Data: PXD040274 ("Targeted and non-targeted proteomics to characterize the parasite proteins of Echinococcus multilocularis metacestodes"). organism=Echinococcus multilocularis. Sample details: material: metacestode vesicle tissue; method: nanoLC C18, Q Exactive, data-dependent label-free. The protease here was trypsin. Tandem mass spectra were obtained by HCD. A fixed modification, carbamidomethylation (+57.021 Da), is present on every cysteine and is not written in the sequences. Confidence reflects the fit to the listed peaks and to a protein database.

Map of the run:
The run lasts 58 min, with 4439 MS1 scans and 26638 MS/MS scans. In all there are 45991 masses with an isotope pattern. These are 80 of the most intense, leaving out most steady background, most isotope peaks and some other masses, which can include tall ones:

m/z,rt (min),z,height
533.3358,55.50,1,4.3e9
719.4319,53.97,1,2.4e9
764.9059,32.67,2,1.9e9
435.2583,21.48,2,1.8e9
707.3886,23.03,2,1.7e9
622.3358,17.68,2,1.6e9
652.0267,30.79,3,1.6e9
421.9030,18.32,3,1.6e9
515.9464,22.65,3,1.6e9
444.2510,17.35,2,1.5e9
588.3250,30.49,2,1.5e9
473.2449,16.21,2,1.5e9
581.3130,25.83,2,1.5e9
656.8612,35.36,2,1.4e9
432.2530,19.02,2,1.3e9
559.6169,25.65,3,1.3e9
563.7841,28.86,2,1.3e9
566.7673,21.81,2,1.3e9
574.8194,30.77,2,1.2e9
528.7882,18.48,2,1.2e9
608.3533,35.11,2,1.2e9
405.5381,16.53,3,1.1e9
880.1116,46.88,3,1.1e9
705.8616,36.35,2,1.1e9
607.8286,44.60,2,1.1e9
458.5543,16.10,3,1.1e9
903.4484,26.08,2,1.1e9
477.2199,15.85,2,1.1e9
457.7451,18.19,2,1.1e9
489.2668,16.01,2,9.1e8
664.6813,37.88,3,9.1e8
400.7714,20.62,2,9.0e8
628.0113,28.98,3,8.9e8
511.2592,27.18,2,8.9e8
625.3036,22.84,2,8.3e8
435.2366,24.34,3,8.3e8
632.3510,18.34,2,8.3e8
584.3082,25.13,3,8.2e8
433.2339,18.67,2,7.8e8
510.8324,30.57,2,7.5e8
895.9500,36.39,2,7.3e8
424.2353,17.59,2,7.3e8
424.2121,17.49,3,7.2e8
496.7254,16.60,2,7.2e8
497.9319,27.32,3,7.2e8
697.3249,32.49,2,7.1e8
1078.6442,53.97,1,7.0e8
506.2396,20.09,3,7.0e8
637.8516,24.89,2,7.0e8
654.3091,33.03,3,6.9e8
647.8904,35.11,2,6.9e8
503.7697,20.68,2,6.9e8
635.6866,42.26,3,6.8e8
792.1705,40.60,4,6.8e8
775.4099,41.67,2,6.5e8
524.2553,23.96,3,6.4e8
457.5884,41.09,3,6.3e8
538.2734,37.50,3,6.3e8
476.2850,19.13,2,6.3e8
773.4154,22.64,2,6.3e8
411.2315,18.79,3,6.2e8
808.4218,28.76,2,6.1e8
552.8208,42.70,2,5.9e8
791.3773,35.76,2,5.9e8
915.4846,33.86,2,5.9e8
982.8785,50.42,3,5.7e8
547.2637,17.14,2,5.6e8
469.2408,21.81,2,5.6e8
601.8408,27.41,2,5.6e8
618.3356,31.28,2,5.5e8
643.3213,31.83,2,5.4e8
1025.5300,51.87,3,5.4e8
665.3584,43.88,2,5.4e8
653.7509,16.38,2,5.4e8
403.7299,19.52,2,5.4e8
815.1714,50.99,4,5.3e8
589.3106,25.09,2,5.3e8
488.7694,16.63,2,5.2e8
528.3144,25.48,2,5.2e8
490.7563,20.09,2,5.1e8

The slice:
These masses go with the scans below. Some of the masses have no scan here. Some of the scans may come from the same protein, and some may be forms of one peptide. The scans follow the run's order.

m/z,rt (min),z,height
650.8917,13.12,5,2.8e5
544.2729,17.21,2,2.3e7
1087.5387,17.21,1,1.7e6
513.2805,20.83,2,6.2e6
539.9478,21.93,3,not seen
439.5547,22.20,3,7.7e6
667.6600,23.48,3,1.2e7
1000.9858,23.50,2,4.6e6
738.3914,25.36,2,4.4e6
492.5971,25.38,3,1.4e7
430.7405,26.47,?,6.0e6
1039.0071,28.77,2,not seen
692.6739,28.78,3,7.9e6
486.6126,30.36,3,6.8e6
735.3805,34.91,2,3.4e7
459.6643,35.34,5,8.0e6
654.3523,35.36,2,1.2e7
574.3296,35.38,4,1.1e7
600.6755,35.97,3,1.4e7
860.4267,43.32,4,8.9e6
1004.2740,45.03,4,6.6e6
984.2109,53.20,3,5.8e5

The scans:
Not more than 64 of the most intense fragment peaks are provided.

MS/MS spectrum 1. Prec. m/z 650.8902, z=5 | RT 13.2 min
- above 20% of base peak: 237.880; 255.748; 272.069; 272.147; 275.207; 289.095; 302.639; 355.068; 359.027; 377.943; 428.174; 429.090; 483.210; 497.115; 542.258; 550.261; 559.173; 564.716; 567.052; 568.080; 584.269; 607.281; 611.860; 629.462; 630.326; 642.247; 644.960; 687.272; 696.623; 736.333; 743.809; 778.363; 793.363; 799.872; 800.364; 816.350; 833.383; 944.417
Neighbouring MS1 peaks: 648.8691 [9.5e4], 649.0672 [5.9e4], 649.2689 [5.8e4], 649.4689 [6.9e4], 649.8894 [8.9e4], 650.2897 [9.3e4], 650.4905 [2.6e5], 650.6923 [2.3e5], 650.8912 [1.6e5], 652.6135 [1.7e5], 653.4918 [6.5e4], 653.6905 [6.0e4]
Ranking: unassigned

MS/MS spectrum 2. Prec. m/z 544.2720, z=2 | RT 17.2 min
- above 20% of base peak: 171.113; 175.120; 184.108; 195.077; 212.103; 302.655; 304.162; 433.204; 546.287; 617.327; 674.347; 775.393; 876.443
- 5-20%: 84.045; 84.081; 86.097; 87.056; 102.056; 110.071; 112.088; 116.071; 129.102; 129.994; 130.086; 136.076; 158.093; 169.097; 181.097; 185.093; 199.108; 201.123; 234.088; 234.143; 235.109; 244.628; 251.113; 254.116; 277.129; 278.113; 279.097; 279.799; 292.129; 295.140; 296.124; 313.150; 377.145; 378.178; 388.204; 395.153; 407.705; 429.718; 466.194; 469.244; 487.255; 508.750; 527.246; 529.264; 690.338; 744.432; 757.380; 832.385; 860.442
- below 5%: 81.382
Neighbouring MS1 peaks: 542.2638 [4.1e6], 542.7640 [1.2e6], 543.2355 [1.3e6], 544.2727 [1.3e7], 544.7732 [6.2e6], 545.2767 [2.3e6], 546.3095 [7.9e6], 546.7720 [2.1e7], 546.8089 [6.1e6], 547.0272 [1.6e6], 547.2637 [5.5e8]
Ranking:
1. NPTTGALEER, 0.99
Annotated peaks: 175.120 [y1] | 304.162 [y2] | 433.204 [y3] | 546.287 [y4] | 617.327 [y5] | 674.347 [y6] | 775.393 [y7] | 388.204 [y7^2+] | 876.443 [y8] | 487.255 [y9^2+] | 212.103 [b2] | 313.150 [b3] | 158.093 [y1-NH3] | 529.264 [y4-NH3] | 757.380 [y7-H2O] | 429.718 [y8-H2O^2+] | 195.077 [b2-NH3] | 295.140 [b3-H2O] | 296.124 [b3-NH3] | 87.056 [a1] | 184.108 [a2] | 171.113 [PT-CO internal] | 181.097 [PT-H2O internal] | 199.108 [PT internal] | 84.045 [immonium E-H2O] | 86.097 [immonium L/I] | 102.056 [immonium E] | 112.088 [immonium R-NH3]

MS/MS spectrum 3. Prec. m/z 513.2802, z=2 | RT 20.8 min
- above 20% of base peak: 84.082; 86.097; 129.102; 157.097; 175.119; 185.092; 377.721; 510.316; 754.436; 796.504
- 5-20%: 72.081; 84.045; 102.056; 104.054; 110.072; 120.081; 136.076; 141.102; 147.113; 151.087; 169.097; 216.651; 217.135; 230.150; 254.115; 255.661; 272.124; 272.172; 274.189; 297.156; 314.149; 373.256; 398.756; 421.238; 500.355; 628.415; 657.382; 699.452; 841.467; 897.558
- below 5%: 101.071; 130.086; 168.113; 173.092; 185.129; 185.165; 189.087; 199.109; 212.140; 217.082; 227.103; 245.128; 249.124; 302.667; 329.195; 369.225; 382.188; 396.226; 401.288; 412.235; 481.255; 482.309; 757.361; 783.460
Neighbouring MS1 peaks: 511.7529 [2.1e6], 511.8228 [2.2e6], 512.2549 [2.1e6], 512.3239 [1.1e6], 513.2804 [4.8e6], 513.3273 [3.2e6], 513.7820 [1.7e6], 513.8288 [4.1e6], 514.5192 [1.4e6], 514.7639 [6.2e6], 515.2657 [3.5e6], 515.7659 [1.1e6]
Ranking:
1. SPSPFHVVR, 0.99
Annotated peaks: 175.119 [y1] | 274.189 [y2] | 373.256 [y3] | 510.316 [y4] | 255.661 [y4^2+] | 657.382 [y5] | 329.195 [y5^2+] | 754.436 [y6] | 377.721 [y6^2+] | 841.467 [y7] | 421.238 [y7^2+] | 185.092 [b2] | 272.124 [b3] | 412.235 [y7-H2O^2+] | 254.115 [b3-H2O] | 157.097 [a2] | 217.135 [PF-CO internal] | 245.128 [PF internal] | 382.188 [PFH internal] | 481.255 [PFHV internal] | 72.081 [immonium V] | 110.072 [immonium H] | 120.081 [immonium F]
Likely co-fragmented peptide: KTPAQVLLR/2 at m/z 513.33, with 230.150 [b2] | 401.288 [y3] | 500.355 [y4] | 628.415 [y5] | 699.452 [y6] | 796.504 [y7]

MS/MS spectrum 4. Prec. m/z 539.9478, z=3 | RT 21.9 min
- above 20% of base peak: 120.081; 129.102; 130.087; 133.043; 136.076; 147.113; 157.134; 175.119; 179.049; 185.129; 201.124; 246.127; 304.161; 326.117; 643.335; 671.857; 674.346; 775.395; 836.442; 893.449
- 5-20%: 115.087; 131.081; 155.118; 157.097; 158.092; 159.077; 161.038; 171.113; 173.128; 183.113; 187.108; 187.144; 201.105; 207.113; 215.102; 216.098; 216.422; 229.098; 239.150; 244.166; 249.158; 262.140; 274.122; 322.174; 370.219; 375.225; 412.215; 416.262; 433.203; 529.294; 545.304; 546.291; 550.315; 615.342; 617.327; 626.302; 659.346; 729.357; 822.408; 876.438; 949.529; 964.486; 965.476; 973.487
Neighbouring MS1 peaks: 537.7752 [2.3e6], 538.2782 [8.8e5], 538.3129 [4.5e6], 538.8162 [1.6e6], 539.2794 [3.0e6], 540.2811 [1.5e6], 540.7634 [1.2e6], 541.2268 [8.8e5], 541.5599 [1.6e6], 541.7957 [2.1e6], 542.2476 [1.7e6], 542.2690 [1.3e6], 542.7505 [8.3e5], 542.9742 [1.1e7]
Ranking:
1. CIVRNPTTGALEER isolated at M+2, 0.99
Annotated peaks: 175.119 [y1] | 304.161 [y2] | 433.203 [y3] | 546.291 [y4] | 617.327 [y5] | 674.346 [y6] | 775.395 [y7] | 876.438 [y8] | 973.487 [y9] | 671.857 [y12^2+] | 274.122 [b2] | 529.294 [b4] | 643.335 [b5] | 322.174 [b5^2+] | 158.092 [y1-NH3] | 626.302 [b5-NH3] | 412.215 [b7-H2O^2+] | 133.043 [a1] | 246.127 [a2] | 615.342 [a5] | 370.219 [VRN internal]

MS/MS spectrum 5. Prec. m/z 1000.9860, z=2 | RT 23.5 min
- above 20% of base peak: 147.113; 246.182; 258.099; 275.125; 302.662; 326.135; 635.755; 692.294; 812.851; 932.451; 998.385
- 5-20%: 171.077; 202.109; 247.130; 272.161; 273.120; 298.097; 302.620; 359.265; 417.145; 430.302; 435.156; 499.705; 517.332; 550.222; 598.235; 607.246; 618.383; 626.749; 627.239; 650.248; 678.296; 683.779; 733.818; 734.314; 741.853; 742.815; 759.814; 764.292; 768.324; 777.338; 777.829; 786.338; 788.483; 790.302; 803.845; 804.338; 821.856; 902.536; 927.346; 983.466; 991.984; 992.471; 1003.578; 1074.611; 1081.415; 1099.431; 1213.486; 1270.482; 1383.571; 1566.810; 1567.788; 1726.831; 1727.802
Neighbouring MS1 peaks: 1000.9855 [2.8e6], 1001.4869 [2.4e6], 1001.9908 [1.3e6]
Ranking:
1. HHCSQNYATNGLTSAIVK, 0.99
Annotated peaks: 147.113 [y1] | 246.182 [y2] | 359.265 [y3] | 430.302 [y4] | 517.332 [y5] | 618.383 [y6] | 788.483 [y8] | 902.536 [y9] | 1003.578 [y10] | 1074.611 [y11] | 1566.810 [y15] | 1726.831 [y16] | 932.451 [y17^2+] | 275.125 [b2] | 435.156 [b3] | 650.248 [b5] | 764.292 [b6] | 927.346 [b7] | 998.385 [b8] | 1099.431 [b9] | 550.222 [b9^2+] | 1213.486 [b10] | 607.246 [b10^2+] | 1270.482 [b11] | 635.755 [b11^2+] | 1383.571 [b12] | 692.294 [b12^2+] | 742.815 [b13^2+] | 786.338 [b14^2+] | 821.856 [b15^2+] | 417.145 [b3-H2O] | 1081.415 [b9-H2O] | 598.235 [b10-H2O^2+] | 626.749 [b11-H2O^2+] | 627.239 [b11-NH3^2+] | 683.779 [b12-NH3^2+] | 733.818 [b13-H2O^2+] | 734.314 [b13-NH3^2+] | 777.338 [b14-H2O^2+] | 777.829 [b14-NH3^2+] | 812.851 [b15-H2O^2+] | 247.130 [a2] | 991.984 [precursor-H2O^2+] | 992.471 [precursor-NH3^2+] | 272.161 [GLT internal] | 273.120 [TNG internal] | 298.097 [HC internal]

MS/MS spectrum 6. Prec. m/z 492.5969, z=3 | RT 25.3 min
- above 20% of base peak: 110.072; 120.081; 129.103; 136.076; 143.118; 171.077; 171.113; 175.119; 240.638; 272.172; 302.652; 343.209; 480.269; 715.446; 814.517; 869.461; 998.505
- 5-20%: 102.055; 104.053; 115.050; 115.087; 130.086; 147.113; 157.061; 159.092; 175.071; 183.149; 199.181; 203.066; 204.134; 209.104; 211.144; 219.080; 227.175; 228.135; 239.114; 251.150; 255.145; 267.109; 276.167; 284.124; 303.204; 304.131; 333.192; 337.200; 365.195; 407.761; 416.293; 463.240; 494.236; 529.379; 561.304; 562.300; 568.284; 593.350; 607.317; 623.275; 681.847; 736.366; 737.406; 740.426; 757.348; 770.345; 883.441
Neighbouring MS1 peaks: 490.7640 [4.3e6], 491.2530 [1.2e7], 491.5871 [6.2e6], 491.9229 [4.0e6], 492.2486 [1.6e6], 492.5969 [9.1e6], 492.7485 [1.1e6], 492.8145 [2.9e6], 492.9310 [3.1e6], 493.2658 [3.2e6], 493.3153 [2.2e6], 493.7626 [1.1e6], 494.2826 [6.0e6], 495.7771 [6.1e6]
Ranking:
1. IGGLHEEFIHAPR, 0.99
Annotated peaks: 175.119 [y1] | 272.172 [y2] | 343.209 [y3] | 480.269 [y4] | 240.638 [y4^2+] | 593.350 [y5] | 740.426 [y6] | 869.461 [y7] | 998.505 [y8] | 568.284 [y9^2+] | 681.847 [y12^2+] | 171.113 [b2] | 228.135 [b3] | 607.317 [b6] | 736.366 [b7] | 883.441 [b8] | 255.145 [y2-NH3] | 463.240 [y4-NH3] | 143.118 [a2] | 115.050 [GG internal] | 209.104 [HA internal] | 239.114 [HE-CO internal] | 251.150 [LH internal] | 267.109 [HE internal] | 365.195 [GGLH internal] | 102.055 [immonium E] | 110.072 [immonium H] | 120.081 [immonium F]

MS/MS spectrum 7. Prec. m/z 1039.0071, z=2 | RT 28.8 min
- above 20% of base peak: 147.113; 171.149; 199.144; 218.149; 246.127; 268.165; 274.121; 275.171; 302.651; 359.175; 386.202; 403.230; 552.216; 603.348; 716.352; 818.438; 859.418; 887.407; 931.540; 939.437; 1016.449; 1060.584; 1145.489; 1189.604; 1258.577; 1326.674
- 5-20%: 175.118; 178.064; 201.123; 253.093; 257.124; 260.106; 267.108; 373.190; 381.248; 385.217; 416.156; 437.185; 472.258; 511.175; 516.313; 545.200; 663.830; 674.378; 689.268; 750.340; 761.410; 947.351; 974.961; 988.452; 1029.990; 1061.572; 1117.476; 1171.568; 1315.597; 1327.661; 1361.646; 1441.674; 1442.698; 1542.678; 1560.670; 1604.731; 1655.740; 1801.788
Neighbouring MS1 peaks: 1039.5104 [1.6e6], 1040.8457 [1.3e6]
Ranking:
1. VVCLYDHEEIGSASLQGAK isolated at M+1, 0.99
Annotated peaks: 147.113 [y1] | 218.149 [y2] | 275.171 [y3] | 403.230 [y4] | 516.313 [y5] | 603.348 [y6] | 674.378 [y7] | 761.410 [y8] | 818.438 [y9] | 1189.604 [y12] | 1326.674 [y13] | 663.830 [y13^2+] | 1441.674 [y14] | 859.418 [y16^2+] | 939.437 [y17^2+] | 199.144 [b2] | 359.175 [b3] | 472.258 [b4] | 750.340 [b6] | 887.407 [b7] | 1016.449 [b8] | 1145.489 [b9] | 1258.577 [b10] | 1315.597 [b11] | 201.123 [y2-NH3] | 385.217 [y4-H2O] | 386.202 [y4-NH3] | 1542.678 [b14-H2O] | 171.149 [a2] | 988.452 [a8] | 1029.990 [precursor-NH3^2+] | 246.127 [CL-CO internal] | 253.093 [DH internal] | 257.124 [QGA internal] | 260.106 [VC internal] | 267.108 [HE internal] | 274.121 [CL internal] | 373.190 [VCL internal] | 416.156 [YDH internal] | 437.185 [CLY internal] | 511.175 [DHEE internal] | 545.200 [YDHE internal]

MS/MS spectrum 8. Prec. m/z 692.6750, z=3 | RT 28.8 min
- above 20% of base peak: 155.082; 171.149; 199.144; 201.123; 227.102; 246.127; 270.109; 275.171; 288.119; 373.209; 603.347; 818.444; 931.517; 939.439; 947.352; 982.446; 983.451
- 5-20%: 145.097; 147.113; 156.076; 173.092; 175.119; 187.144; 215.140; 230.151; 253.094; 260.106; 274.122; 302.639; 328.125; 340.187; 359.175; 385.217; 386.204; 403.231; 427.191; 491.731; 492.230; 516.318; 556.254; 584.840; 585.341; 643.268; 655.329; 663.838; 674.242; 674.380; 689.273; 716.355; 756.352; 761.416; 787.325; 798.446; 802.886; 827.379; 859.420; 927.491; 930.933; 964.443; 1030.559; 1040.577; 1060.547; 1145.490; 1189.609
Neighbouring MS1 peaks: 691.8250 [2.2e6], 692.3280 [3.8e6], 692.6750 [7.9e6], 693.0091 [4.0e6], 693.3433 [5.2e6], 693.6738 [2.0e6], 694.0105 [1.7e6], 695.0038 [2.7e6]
Ranking:
1. VVCLYDHEEIGSASLQGAK, 0.99
Annotated peaks: 147.113 [y1] | 275.171 [y3] | 403.231 [y4] | 516.318 [y5] | 603.347 [y6] | 674.380 [y7] | 761.416 [y8] | 818.444 [y9] | 931.517 [y10] | 1189.609 [y12] | 663.838 [y13^2+] | 802.886 [y15^2+] | 859.420 [y16^2+] | 939.439 [y17^2+] | 199.144 [b2] | 359.175 [b3] | 1145.490 [b9] | 201.123 [y2-NH3] | 385.217 [y4-H2O] | 386.204 [y4-NH3] | 585.341 [y6-H2O] | 655.329 [y13-NH3^2+] | 930.933 [y17-NH3^2+] | 171.149 [a2] | 246.127 [CL-CO internal] | 253.094 [DH internal] | 260.106 [VC internal] | 274.122 [CL internal]
Likely co-fragmented peptide: ATDIPEISEVGDH/2 at m/z 691.83, with 156.076 [y1] | 173.092 [b2] | 288.119 [b3] | 328.125 [y3] | 427.191 [y4] | 643.268 [y6] | 756.352 [y7] | 982.446 [y9]

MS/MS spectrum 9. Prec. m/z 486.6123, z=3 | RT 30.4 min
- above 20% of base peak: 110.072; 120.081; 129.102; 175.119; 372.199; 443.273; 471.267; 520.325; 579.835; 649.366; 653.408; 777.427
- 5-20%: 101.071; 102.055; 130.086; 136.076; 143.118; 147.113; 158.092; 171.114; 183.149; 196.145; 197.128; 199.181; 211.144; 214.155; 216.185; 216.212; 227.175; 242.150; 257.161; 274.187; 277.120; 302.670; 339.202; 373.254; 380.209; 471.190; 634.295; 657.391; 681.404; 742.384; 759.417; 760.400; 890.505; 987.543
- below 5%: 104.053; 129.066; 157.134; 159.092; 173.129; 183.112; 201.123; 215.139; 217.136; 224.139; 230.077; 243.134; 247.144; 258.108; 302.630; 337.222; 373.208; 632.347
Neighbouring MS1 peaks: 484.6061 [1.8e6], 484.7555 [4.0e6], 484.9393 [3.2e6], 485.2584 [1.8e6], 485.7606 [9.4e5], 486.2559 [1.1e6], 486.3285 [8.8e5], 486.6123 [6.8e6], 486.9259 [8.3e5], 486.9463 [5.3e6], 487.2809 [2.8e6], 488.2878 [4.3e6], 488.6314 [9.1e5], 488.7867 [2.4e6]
Ranking:
1. RTNVPLQEFVVR, 0.99
Annotated peaks: 175.119 [y1] | 274.187 [y2] | 373.254 [y3] | 520.325 [y4] | 649.366 [y5] | 777.427 [y6] | 890.505 [y7] | 372.199 [b3] | 471.267 [b4] | 681.404 [b6] | 158.092 [y1-NH3] | 257.161 [y2-NH3] | 632.347 [y5-NH3] | 759.417 [y6-H2O] | 760.400 [y6-NH3] | 380.209 [y6-H2O^2+] | 443.273 [a4] | 653.408 [a6] | 183.149 [PL-CO internal] | 197.128 [VP internal] | 211.144 [PL internal] | 214.155 [LQ-CO internal] | 242.150 [LQ internal] | 247.144 [FV internal] | 258.108 [QE internal] | 277.120 [EF internal] | 339.202 [PLQ internal] | 101.071 [immonium Q] | 102.055 [immonium E] | 120.081 [immonium F]

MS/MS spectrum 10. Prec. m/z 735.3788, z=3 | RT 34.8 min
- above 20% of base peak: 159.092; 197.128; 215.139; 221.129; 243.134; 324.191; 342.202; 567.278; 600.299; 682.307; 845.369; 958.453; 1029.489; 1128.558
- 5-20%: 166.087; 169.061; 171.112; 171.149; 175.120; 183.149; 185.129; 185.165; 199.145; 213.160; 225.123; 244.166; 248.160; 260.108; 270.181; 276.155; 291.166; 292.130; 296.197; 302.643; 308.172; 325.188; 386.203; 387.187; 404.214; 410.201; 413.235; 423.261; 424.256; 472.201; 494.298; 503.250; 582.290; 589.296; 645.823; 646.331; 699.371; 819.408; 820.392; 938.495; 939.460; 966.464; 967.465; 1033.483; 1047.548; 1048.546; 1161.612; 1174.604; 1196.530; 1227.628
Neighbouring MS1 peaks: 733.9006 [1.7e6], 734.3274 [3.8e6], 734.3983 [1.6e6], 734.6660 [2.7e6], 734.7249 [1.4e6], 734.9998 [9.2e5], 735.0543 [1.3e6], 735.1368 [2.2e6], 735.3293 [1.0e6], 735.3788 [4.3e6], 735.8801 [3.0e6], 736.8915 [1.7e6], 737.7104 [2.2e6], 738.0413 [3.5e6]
Ranking: unidentified

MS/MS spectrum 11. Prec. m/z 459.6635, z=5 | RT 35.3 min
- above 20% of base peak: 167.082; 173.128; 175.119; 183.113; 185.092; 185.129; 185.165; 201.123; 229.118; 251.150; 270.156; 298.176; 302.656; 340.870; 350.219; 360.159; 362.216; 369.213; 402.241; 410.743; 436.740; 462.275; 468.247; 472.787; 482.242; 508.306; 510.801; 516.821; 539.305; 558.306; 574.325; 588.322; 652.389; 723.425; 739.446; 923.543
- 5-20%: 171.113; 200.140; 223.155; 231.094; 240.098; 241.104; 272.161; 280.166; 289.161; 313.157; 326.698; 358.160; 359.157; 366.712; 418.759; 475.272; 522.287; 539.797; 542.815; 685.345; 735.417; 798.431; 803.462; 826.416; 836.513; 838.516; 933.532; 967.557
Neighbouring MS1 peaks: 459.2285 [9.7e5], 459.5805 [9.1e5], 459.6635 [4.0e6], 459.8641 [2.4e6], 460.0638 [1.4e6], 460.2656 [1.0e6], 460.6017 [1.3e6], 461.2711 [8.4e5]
Ranking:
1. LVHIDRPLACVPSLAIHLNR, 0.99
Annotated peaks: 175.119 [y1] | 289.161 [y2] | 539.305 [y4] | 270.156 [y4^2+] | 652.389 [y5] | 326.698 [y5^2+] | 723.425 [y6] | 362.216 [y6^2+] | 836.513 [y7] | 418.759 [y7^2+] | 923.543 [y8] | 462.275 [y8^2+] | 510.801 [y9^2+] | 340.870 [y9^3+] | 350.219 [b3] | 472.787 [b8^2+] | 508.306 [b9^2+] | 588.322 [b10^2+] | 185.165 [a2] | 574.325 [precursor^4+] | 167.082 [PS-H2O internal] | 173.128 [SL-CO internal] | 183.113 [SL-H2O internal] | 185.092 [PS internal] | 185.129 [LA internal] | 201.123 [SL internal] | 223.155 [HI-CO internal] | 229.118 [ID internal] | 251.150 [HI internal] | 272.161 [SLA internal] | 280.166 [PSL-H2O internal] | 298.176 [PSL internal] | 369.213 [PSLA internal]

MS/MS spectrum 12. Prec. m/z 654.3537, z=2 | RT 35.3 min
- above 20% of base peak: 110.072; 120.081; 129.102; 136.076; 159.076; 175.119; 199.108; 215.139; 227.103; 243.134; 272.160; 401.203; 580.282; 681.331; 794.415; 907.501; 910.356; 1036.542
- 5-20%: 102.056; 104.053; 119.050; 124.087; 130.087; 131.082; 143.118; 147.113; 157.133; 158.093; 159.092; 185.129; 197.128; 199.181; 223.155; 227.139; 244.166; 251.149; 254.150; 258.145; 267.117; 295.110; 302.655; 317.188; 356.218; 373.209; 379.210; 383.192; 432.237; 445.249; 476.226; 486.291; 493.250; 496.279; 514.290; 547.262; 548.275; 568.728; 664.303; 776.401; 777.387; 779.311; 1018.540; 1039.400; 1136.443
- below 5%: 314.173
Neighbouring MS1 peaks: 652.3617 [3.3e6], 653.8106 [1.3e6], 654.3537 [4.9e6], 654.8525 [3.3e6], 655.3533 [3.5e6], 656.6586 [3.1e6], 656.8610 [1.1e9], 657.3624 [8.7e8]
Ranking:
1. SAIEILTSNGFR, 0.99
Annotated peaks: 175.119 [y1] | 379.210 [y3] | 493.250 [y4] | 580.282 [y5] | 681.331 [y6] | 794.415 [y7] | 907.501 [y8] | 1036.542 [y9] | 159.076 [b2] | 272.160 [b3] | 401.203 [b4] | 514.290 [b5] | 158.093 [y1-NH3] | 476.226 [y4-NH3] | 664.303 [y6-NH3] | 776.401 [y7-H2O] | 777.387 [y7-NH3] | 445.249 [y8-H2O^2+] | 1018.540 [y9-H2O] | 254.150 [b3-H2O] | 383.192 [b4-H2O] | 496.279 [b5-H2O] | 131.082 [a2] | 244.166 [a3] | 373.209 [a4] | 486.291 [a5] | 157.133 [AI-CO internal] | 185.129 [AI internal] | 197.128 [LT-H2O internal] | 215.139 [LT internal] | 243.134 [IE internal] | 314.173 [AIE internal] | 356.218 [IEI internal] | 102.056 [immonium E] | 120.081 [immonium F]

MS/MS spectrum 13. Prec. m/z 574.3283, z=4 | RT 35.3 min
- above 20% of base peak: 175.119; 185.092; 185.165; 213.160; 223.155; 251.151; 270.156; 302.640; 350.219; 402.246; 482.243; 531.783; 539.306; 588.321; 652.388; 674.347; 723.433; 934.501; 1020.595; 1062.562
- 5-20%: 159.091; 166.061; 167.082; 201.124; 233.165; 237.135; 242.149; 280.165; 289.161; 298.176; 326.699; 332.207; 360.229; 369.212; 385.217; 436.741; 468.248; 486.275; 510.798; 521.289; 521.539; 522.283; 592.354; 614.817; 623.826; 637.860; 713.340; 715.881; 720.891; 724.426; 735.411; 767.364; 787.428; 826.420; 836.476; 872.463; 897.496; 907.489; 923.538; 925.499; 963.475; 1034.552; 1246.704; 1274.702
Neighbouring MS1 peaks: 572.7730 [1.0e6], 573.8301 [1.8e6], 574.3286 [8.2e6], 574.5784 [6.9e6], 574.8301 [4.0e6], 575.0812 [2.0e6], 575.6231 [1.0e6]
Same neutral mass as scan 11, in a different charge state and at about the same time. Recurring here: that scan's y2, y4, y4^2+, y5, y5^2+, y6, y8 and y9^2+.
Ranking:
1. LVHIDRPLACVPSLAIHLNR, 0.99
Annotated peaks: 175.119 [y1] | 289.161 [y2] | 402.246 [y3] | 539.306 [y4] | 270.156 [y4^2+] | 652.388 [y5] | 326.699 [y5^2+] | 723.433 [y6] | 923.538 [y8] | 1020.595 [y9] | 510.798 [y9^2+] | 521.289 [y18^4+] | 213.160 [b2] | 350.219 [b3] | 588.321 [b10^2+] | 1274.702 [b11] | 637.860 [b11^2+] | 385.217 [y3-NH3] | 522.283 [y4-NH3] | 907.489 [y16-H2O^2+] | 332.207 [b3-H2O] | 720.891 [b13-H2O^2+] | 185.165 [a2] | 1246.704 [a11] | 167.082 [PS-H2O internal] | 185.092 [PS internal] | 201.124 [SL internal] | 223.155 [HI-CO internal] | 237.135 [VH internal] | 251.151 [HI internal] | 280.165 [PSL-H2O internal] | 298.176 [PSL internal] | 369.212 [PSLA internal] | 521.539 [y18^4+ 13C]
Likely co-fragmented peptide: LVFLGLDNAGK/2 at m/z 573.83, with 360.229 [b3] | 674.347 [y7] | 787.428 [y8] | 934.501 [y9]

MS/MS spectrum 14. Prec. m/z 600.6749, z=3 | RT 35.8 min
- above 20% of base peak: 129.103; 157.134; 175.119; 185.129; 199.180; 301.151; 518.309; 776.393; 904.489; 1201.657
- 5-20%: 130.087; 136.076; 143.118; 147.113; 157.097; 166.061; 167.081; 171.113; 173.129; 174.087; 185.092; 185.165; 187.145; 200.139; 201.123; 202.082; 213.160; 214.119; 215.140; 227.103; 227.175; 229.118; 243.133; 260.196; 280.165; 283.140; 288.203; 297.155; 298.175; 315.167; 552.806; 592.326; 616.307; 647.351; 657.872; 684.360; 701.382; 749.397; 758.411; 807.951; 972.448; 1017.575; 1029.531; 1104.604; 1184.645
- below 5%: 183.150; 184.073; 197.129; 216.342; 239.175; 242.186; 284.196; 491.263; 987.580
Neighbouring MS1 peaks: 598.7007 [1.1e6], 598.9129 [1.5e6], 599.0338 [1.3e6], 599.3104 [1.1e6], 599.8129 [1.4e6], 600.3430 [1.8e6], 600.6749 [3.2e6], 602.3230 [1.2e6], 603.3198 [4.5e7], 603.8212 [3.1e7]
Ranking:
1. ALVNSLPSLKEEPFVR isolated at M+1, 0.99
Annotated peaks: 175.119 [y1] | 518.309 [y4] | 647.351 [y5] | 776.393 [y6] | 904.489 [y7] | 1017.575 [y8] | 1104.604 [y9] | 552.806 [y9^2+] | 1201.657 [y10] | 657.872 [y11^2+] | 758.411 [y13^2+] | 807.951 [y14^2+] | 185.129 [b2] | 284.196 [b3] | 592.326 [y10-H2O^2+] | 157.134 [a2] | 157.097 [PS-CO internal] | 167.081 [PS-H2O internal] | 173.129 [SL-CO internal] | 174.087 [NS-CO internal] | 184.073 [NS-H2O internal] | 185.092 [PS internal] | 185.165 [LV-CO internal] | 201.123 [SL internal] | 202.082 [NS internal] | 213.160 [LV internal] | 214.119 [VN internal] | 227.103 [EP internal] | 242.186 [LK internal] | 280.165 [SLP-H2O internal] | 283.140 [VNS-H2O internal] | 297.155 [NSL-H2O internal] | 298.175 [SLP internal] | 301.151 [VNS internal] | 315.167 [NSL internal] | 684.360 [PSLKEE internal]

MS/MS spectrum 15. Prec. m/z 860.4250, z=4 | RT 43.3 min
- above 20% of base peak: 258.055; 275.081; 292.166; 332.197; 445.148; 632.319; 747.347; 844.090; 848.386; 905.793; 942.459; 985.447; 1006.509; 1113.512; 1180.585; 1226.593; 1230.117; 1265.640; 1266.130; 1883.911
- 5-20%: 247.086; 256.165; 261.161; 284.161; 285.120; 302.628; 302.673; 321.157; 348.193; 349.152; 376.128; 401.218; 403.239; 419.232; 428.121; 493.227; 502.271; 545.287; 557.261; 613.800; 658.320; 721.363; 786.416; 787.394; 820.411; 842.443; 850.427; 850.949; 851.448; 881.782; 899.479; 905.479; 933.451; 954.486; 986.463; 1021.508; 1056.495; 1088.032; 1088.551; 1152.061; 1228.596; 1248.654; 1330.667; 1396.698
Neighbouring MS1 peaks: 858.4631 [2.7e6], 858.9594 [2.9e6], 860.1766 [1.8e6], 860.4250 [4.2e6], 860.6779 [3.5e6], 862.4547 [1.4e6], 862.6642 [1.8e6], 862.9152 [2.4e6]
Ranking:
1. NCTSLFAIAVGGAYKPGEGFGIIGAHTDSPCLR isolated at M+2, 0.99
Annotated peaks: 545.287 [y4] | 632.319 [y5] | 747.347 [y6] | 848.386 [y7] | 985.447 [y8] | 493.227 [y8^2+] | 1056.495 [y9] | 1113.512 [y10] | 557.261 [y10^2+] | 1226.593 [y11] | 613.800 [y11^2+] | 1396.698 [y13] | 1883.911 [y18] | 942.459 [y18^2+] | 1006.509 [y19^2+] | 1088.032 [y20^2+] | 1152.061 [y22^2+] | 1180.585 [y23^2+] | 787.394 [y23^3+] | 1230.117 [y24^2+] | 820.411 [y24^3+] | 1265.640 [y25^2+] | 844.090 [y25^3+] | 881.782 [y26^3+] | 905.479 [y27^3+] | 954.486 [y28^3+] | 275.081 [b2] | 376.128 [b3] | 933.451 [y18-H2O^2+] | 258.055 [b2-NH3] | 445.148 [b4-H2O] | 247.086 [a2] | 256.165 [AIA internal] | 261.161 [LF internal] | 292.166 [YK internal] | 332.197 [LFA internal] | 348.193 [SLF internal] | 349.152 [GGAY internal] | 419.232 [SLFA internal]

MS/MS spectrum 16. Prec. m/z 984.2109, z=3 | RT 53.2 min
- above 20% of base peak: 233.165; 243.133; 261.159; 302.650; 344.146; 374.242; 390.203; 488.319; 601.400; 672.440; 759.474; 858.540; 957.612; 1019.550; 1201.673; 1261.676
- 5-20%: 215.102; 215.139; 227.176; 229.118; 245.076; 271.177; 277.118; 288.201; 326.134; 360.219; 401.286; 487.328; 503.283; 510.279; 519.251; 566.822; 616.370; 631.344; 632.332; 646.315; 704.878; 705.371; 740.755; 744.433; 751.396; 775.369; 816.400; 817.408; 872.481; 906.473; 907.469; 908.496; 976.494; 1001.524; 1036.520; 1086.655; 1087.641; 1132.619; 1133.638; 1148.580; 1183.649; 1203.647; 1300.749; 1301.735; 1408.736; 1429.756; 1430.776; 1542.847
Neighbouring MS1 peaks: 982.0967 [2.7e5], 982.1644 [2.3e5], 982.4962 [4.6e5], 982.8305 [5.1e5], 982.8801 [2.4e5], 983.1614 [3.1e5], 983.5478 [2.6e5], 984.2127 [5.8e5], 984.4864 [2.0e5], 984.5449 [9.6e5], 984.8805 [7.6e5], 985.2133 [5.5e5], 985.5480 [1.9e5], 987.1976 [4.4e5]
Ranking:
1. FLLLEQQFLEFLEVDEVVSALSLLR, 0.99
Annotated peaks: 288.201 [y2] | 401.286 [y3] | 488.319 [y4] | 601.400 [y5] | 672.440 [y6] | 759.474 [y7] | 858.540 [y8] | 957.612 [y9] | 1086.655 [y10] | 1201.673 [y11] | 1300.749 [y12] | 1542.847 [y14] | 261.159 [b2] | 374.242 [b3] | 487.328 [b4] | 616.370 [b5] | 744.433 [b6] | 872.481 [b7] | 1019.550 [b8] | 1132.619 [b9] | 1261.676 [b10] | 1408.736 [b11] | 271.177 [y2-NH3] | 1183.649 [y11-H2O] | 233.165 [a2] | 215.102 [VD internal] | 215.139 [LE-CO internal] | 227.176 [LL internal] | 229.118 [EV internal] | 243.133 [LE internal] | 245.076 [DE internal] | 277.118 [EF internal] | 326.134 [EVD-H2O internal] | 344.146 [EVD internal] | 390.203 [FLE internal] | 503.283 [LEFL internal]

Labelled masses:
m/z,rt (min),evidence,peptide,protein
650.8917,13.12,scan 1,unknown,-
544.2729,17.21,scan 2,NPTTGALEER,Aspartyl aminopeptidase (A0A068YIJ3)
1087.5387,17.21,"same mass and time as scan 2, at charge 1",NPTTGALEER,Aspartyl aminopeptidase (A0A068YIJ3)
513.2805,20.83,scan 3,SPSPFHVVR,Aspartyl aminopeptidase (A0A068YIJ3)
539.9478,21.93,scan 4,CIVRNPTTGALEER isolated at M+2,Aspartyl aminopeptidase (A0A068YIJ3)
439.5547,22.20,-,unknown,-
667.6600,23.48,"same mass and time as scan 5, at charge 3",HHCSQNYATNGLTSAIVK,Aspartyl aminopeptidase (A0A068YIJ3)
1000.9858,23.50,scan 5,HHCSQNYATNGLTSAIVK,Aspartyl aminopeptidase (A0A068YIJ3)
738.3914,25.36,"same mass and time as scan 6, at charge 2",IGGLHEEFIHAPR,Aspartyl aminopeptidase (A0A068YIJ3)
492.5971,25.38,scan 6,IGGLHEEFIHAPR,Aspartyl aminopeptidase (A0A068YIJ3)
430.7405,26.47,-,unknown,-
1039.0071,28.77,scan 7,VVCLYDHEEIGSASLQGAK isolated at M+1,Aspartyl aminopeptidase (A0A068YIJ3)
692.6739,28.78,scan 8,VVCLYDHEEIGSASLQGAK,Aspartyl aminopeptidase (A0A068YIJ3)
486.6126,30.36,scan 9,RTNVPLQEFVVR,Aspartyl aminopeptidase (A0A068YIJ3)
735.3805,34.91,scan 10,unknown,-
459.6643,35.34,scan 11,LVHIDRPLACVPSLAIHLNR,Aspartyl aminopeptidase (A0A068YIJ3)
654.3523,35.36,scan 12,SAIEILTSNGFR,Aspartyl aminopeptidase (A0A068YIJ3)
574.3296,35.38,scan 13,LVHIDRPLACVPSLAIHLNR,Aspartyl aminopeptidase (A0A068YIJ3)
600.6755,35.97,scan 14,ALVNSLPSLKEEPFVR isolated at M+1,Aspartyl aminopeptidase (A0A068YIJ3)
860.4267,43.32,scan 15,NCTSLFAIAVGGAYKPGEGFGIIGAHTDSPCLR isolated at M+2,Aspartyl aminopeptidase (A0A068YIJ3)
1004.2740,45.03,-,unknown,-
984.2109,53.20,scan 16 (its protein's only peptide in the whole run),FLLLEQQFLEFLEVDEVVSALSLLR,WD repeat containing protein 26 (A0A068Y2V9) (rests on one peptide)

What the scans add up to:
- Scans 2, 3, 4, 5, 6, 7, 8, 9, 11, 12, 13, 14 and 15: 11 peptides of Aspartyl aminopeptidase (EmuJ_001083400, A0A068YIJ3). These scans cover residues 654-674, 695-727, 766-799, 871-883, 896-930, 1022-1039 and 1044-1055 of its 1161 residues.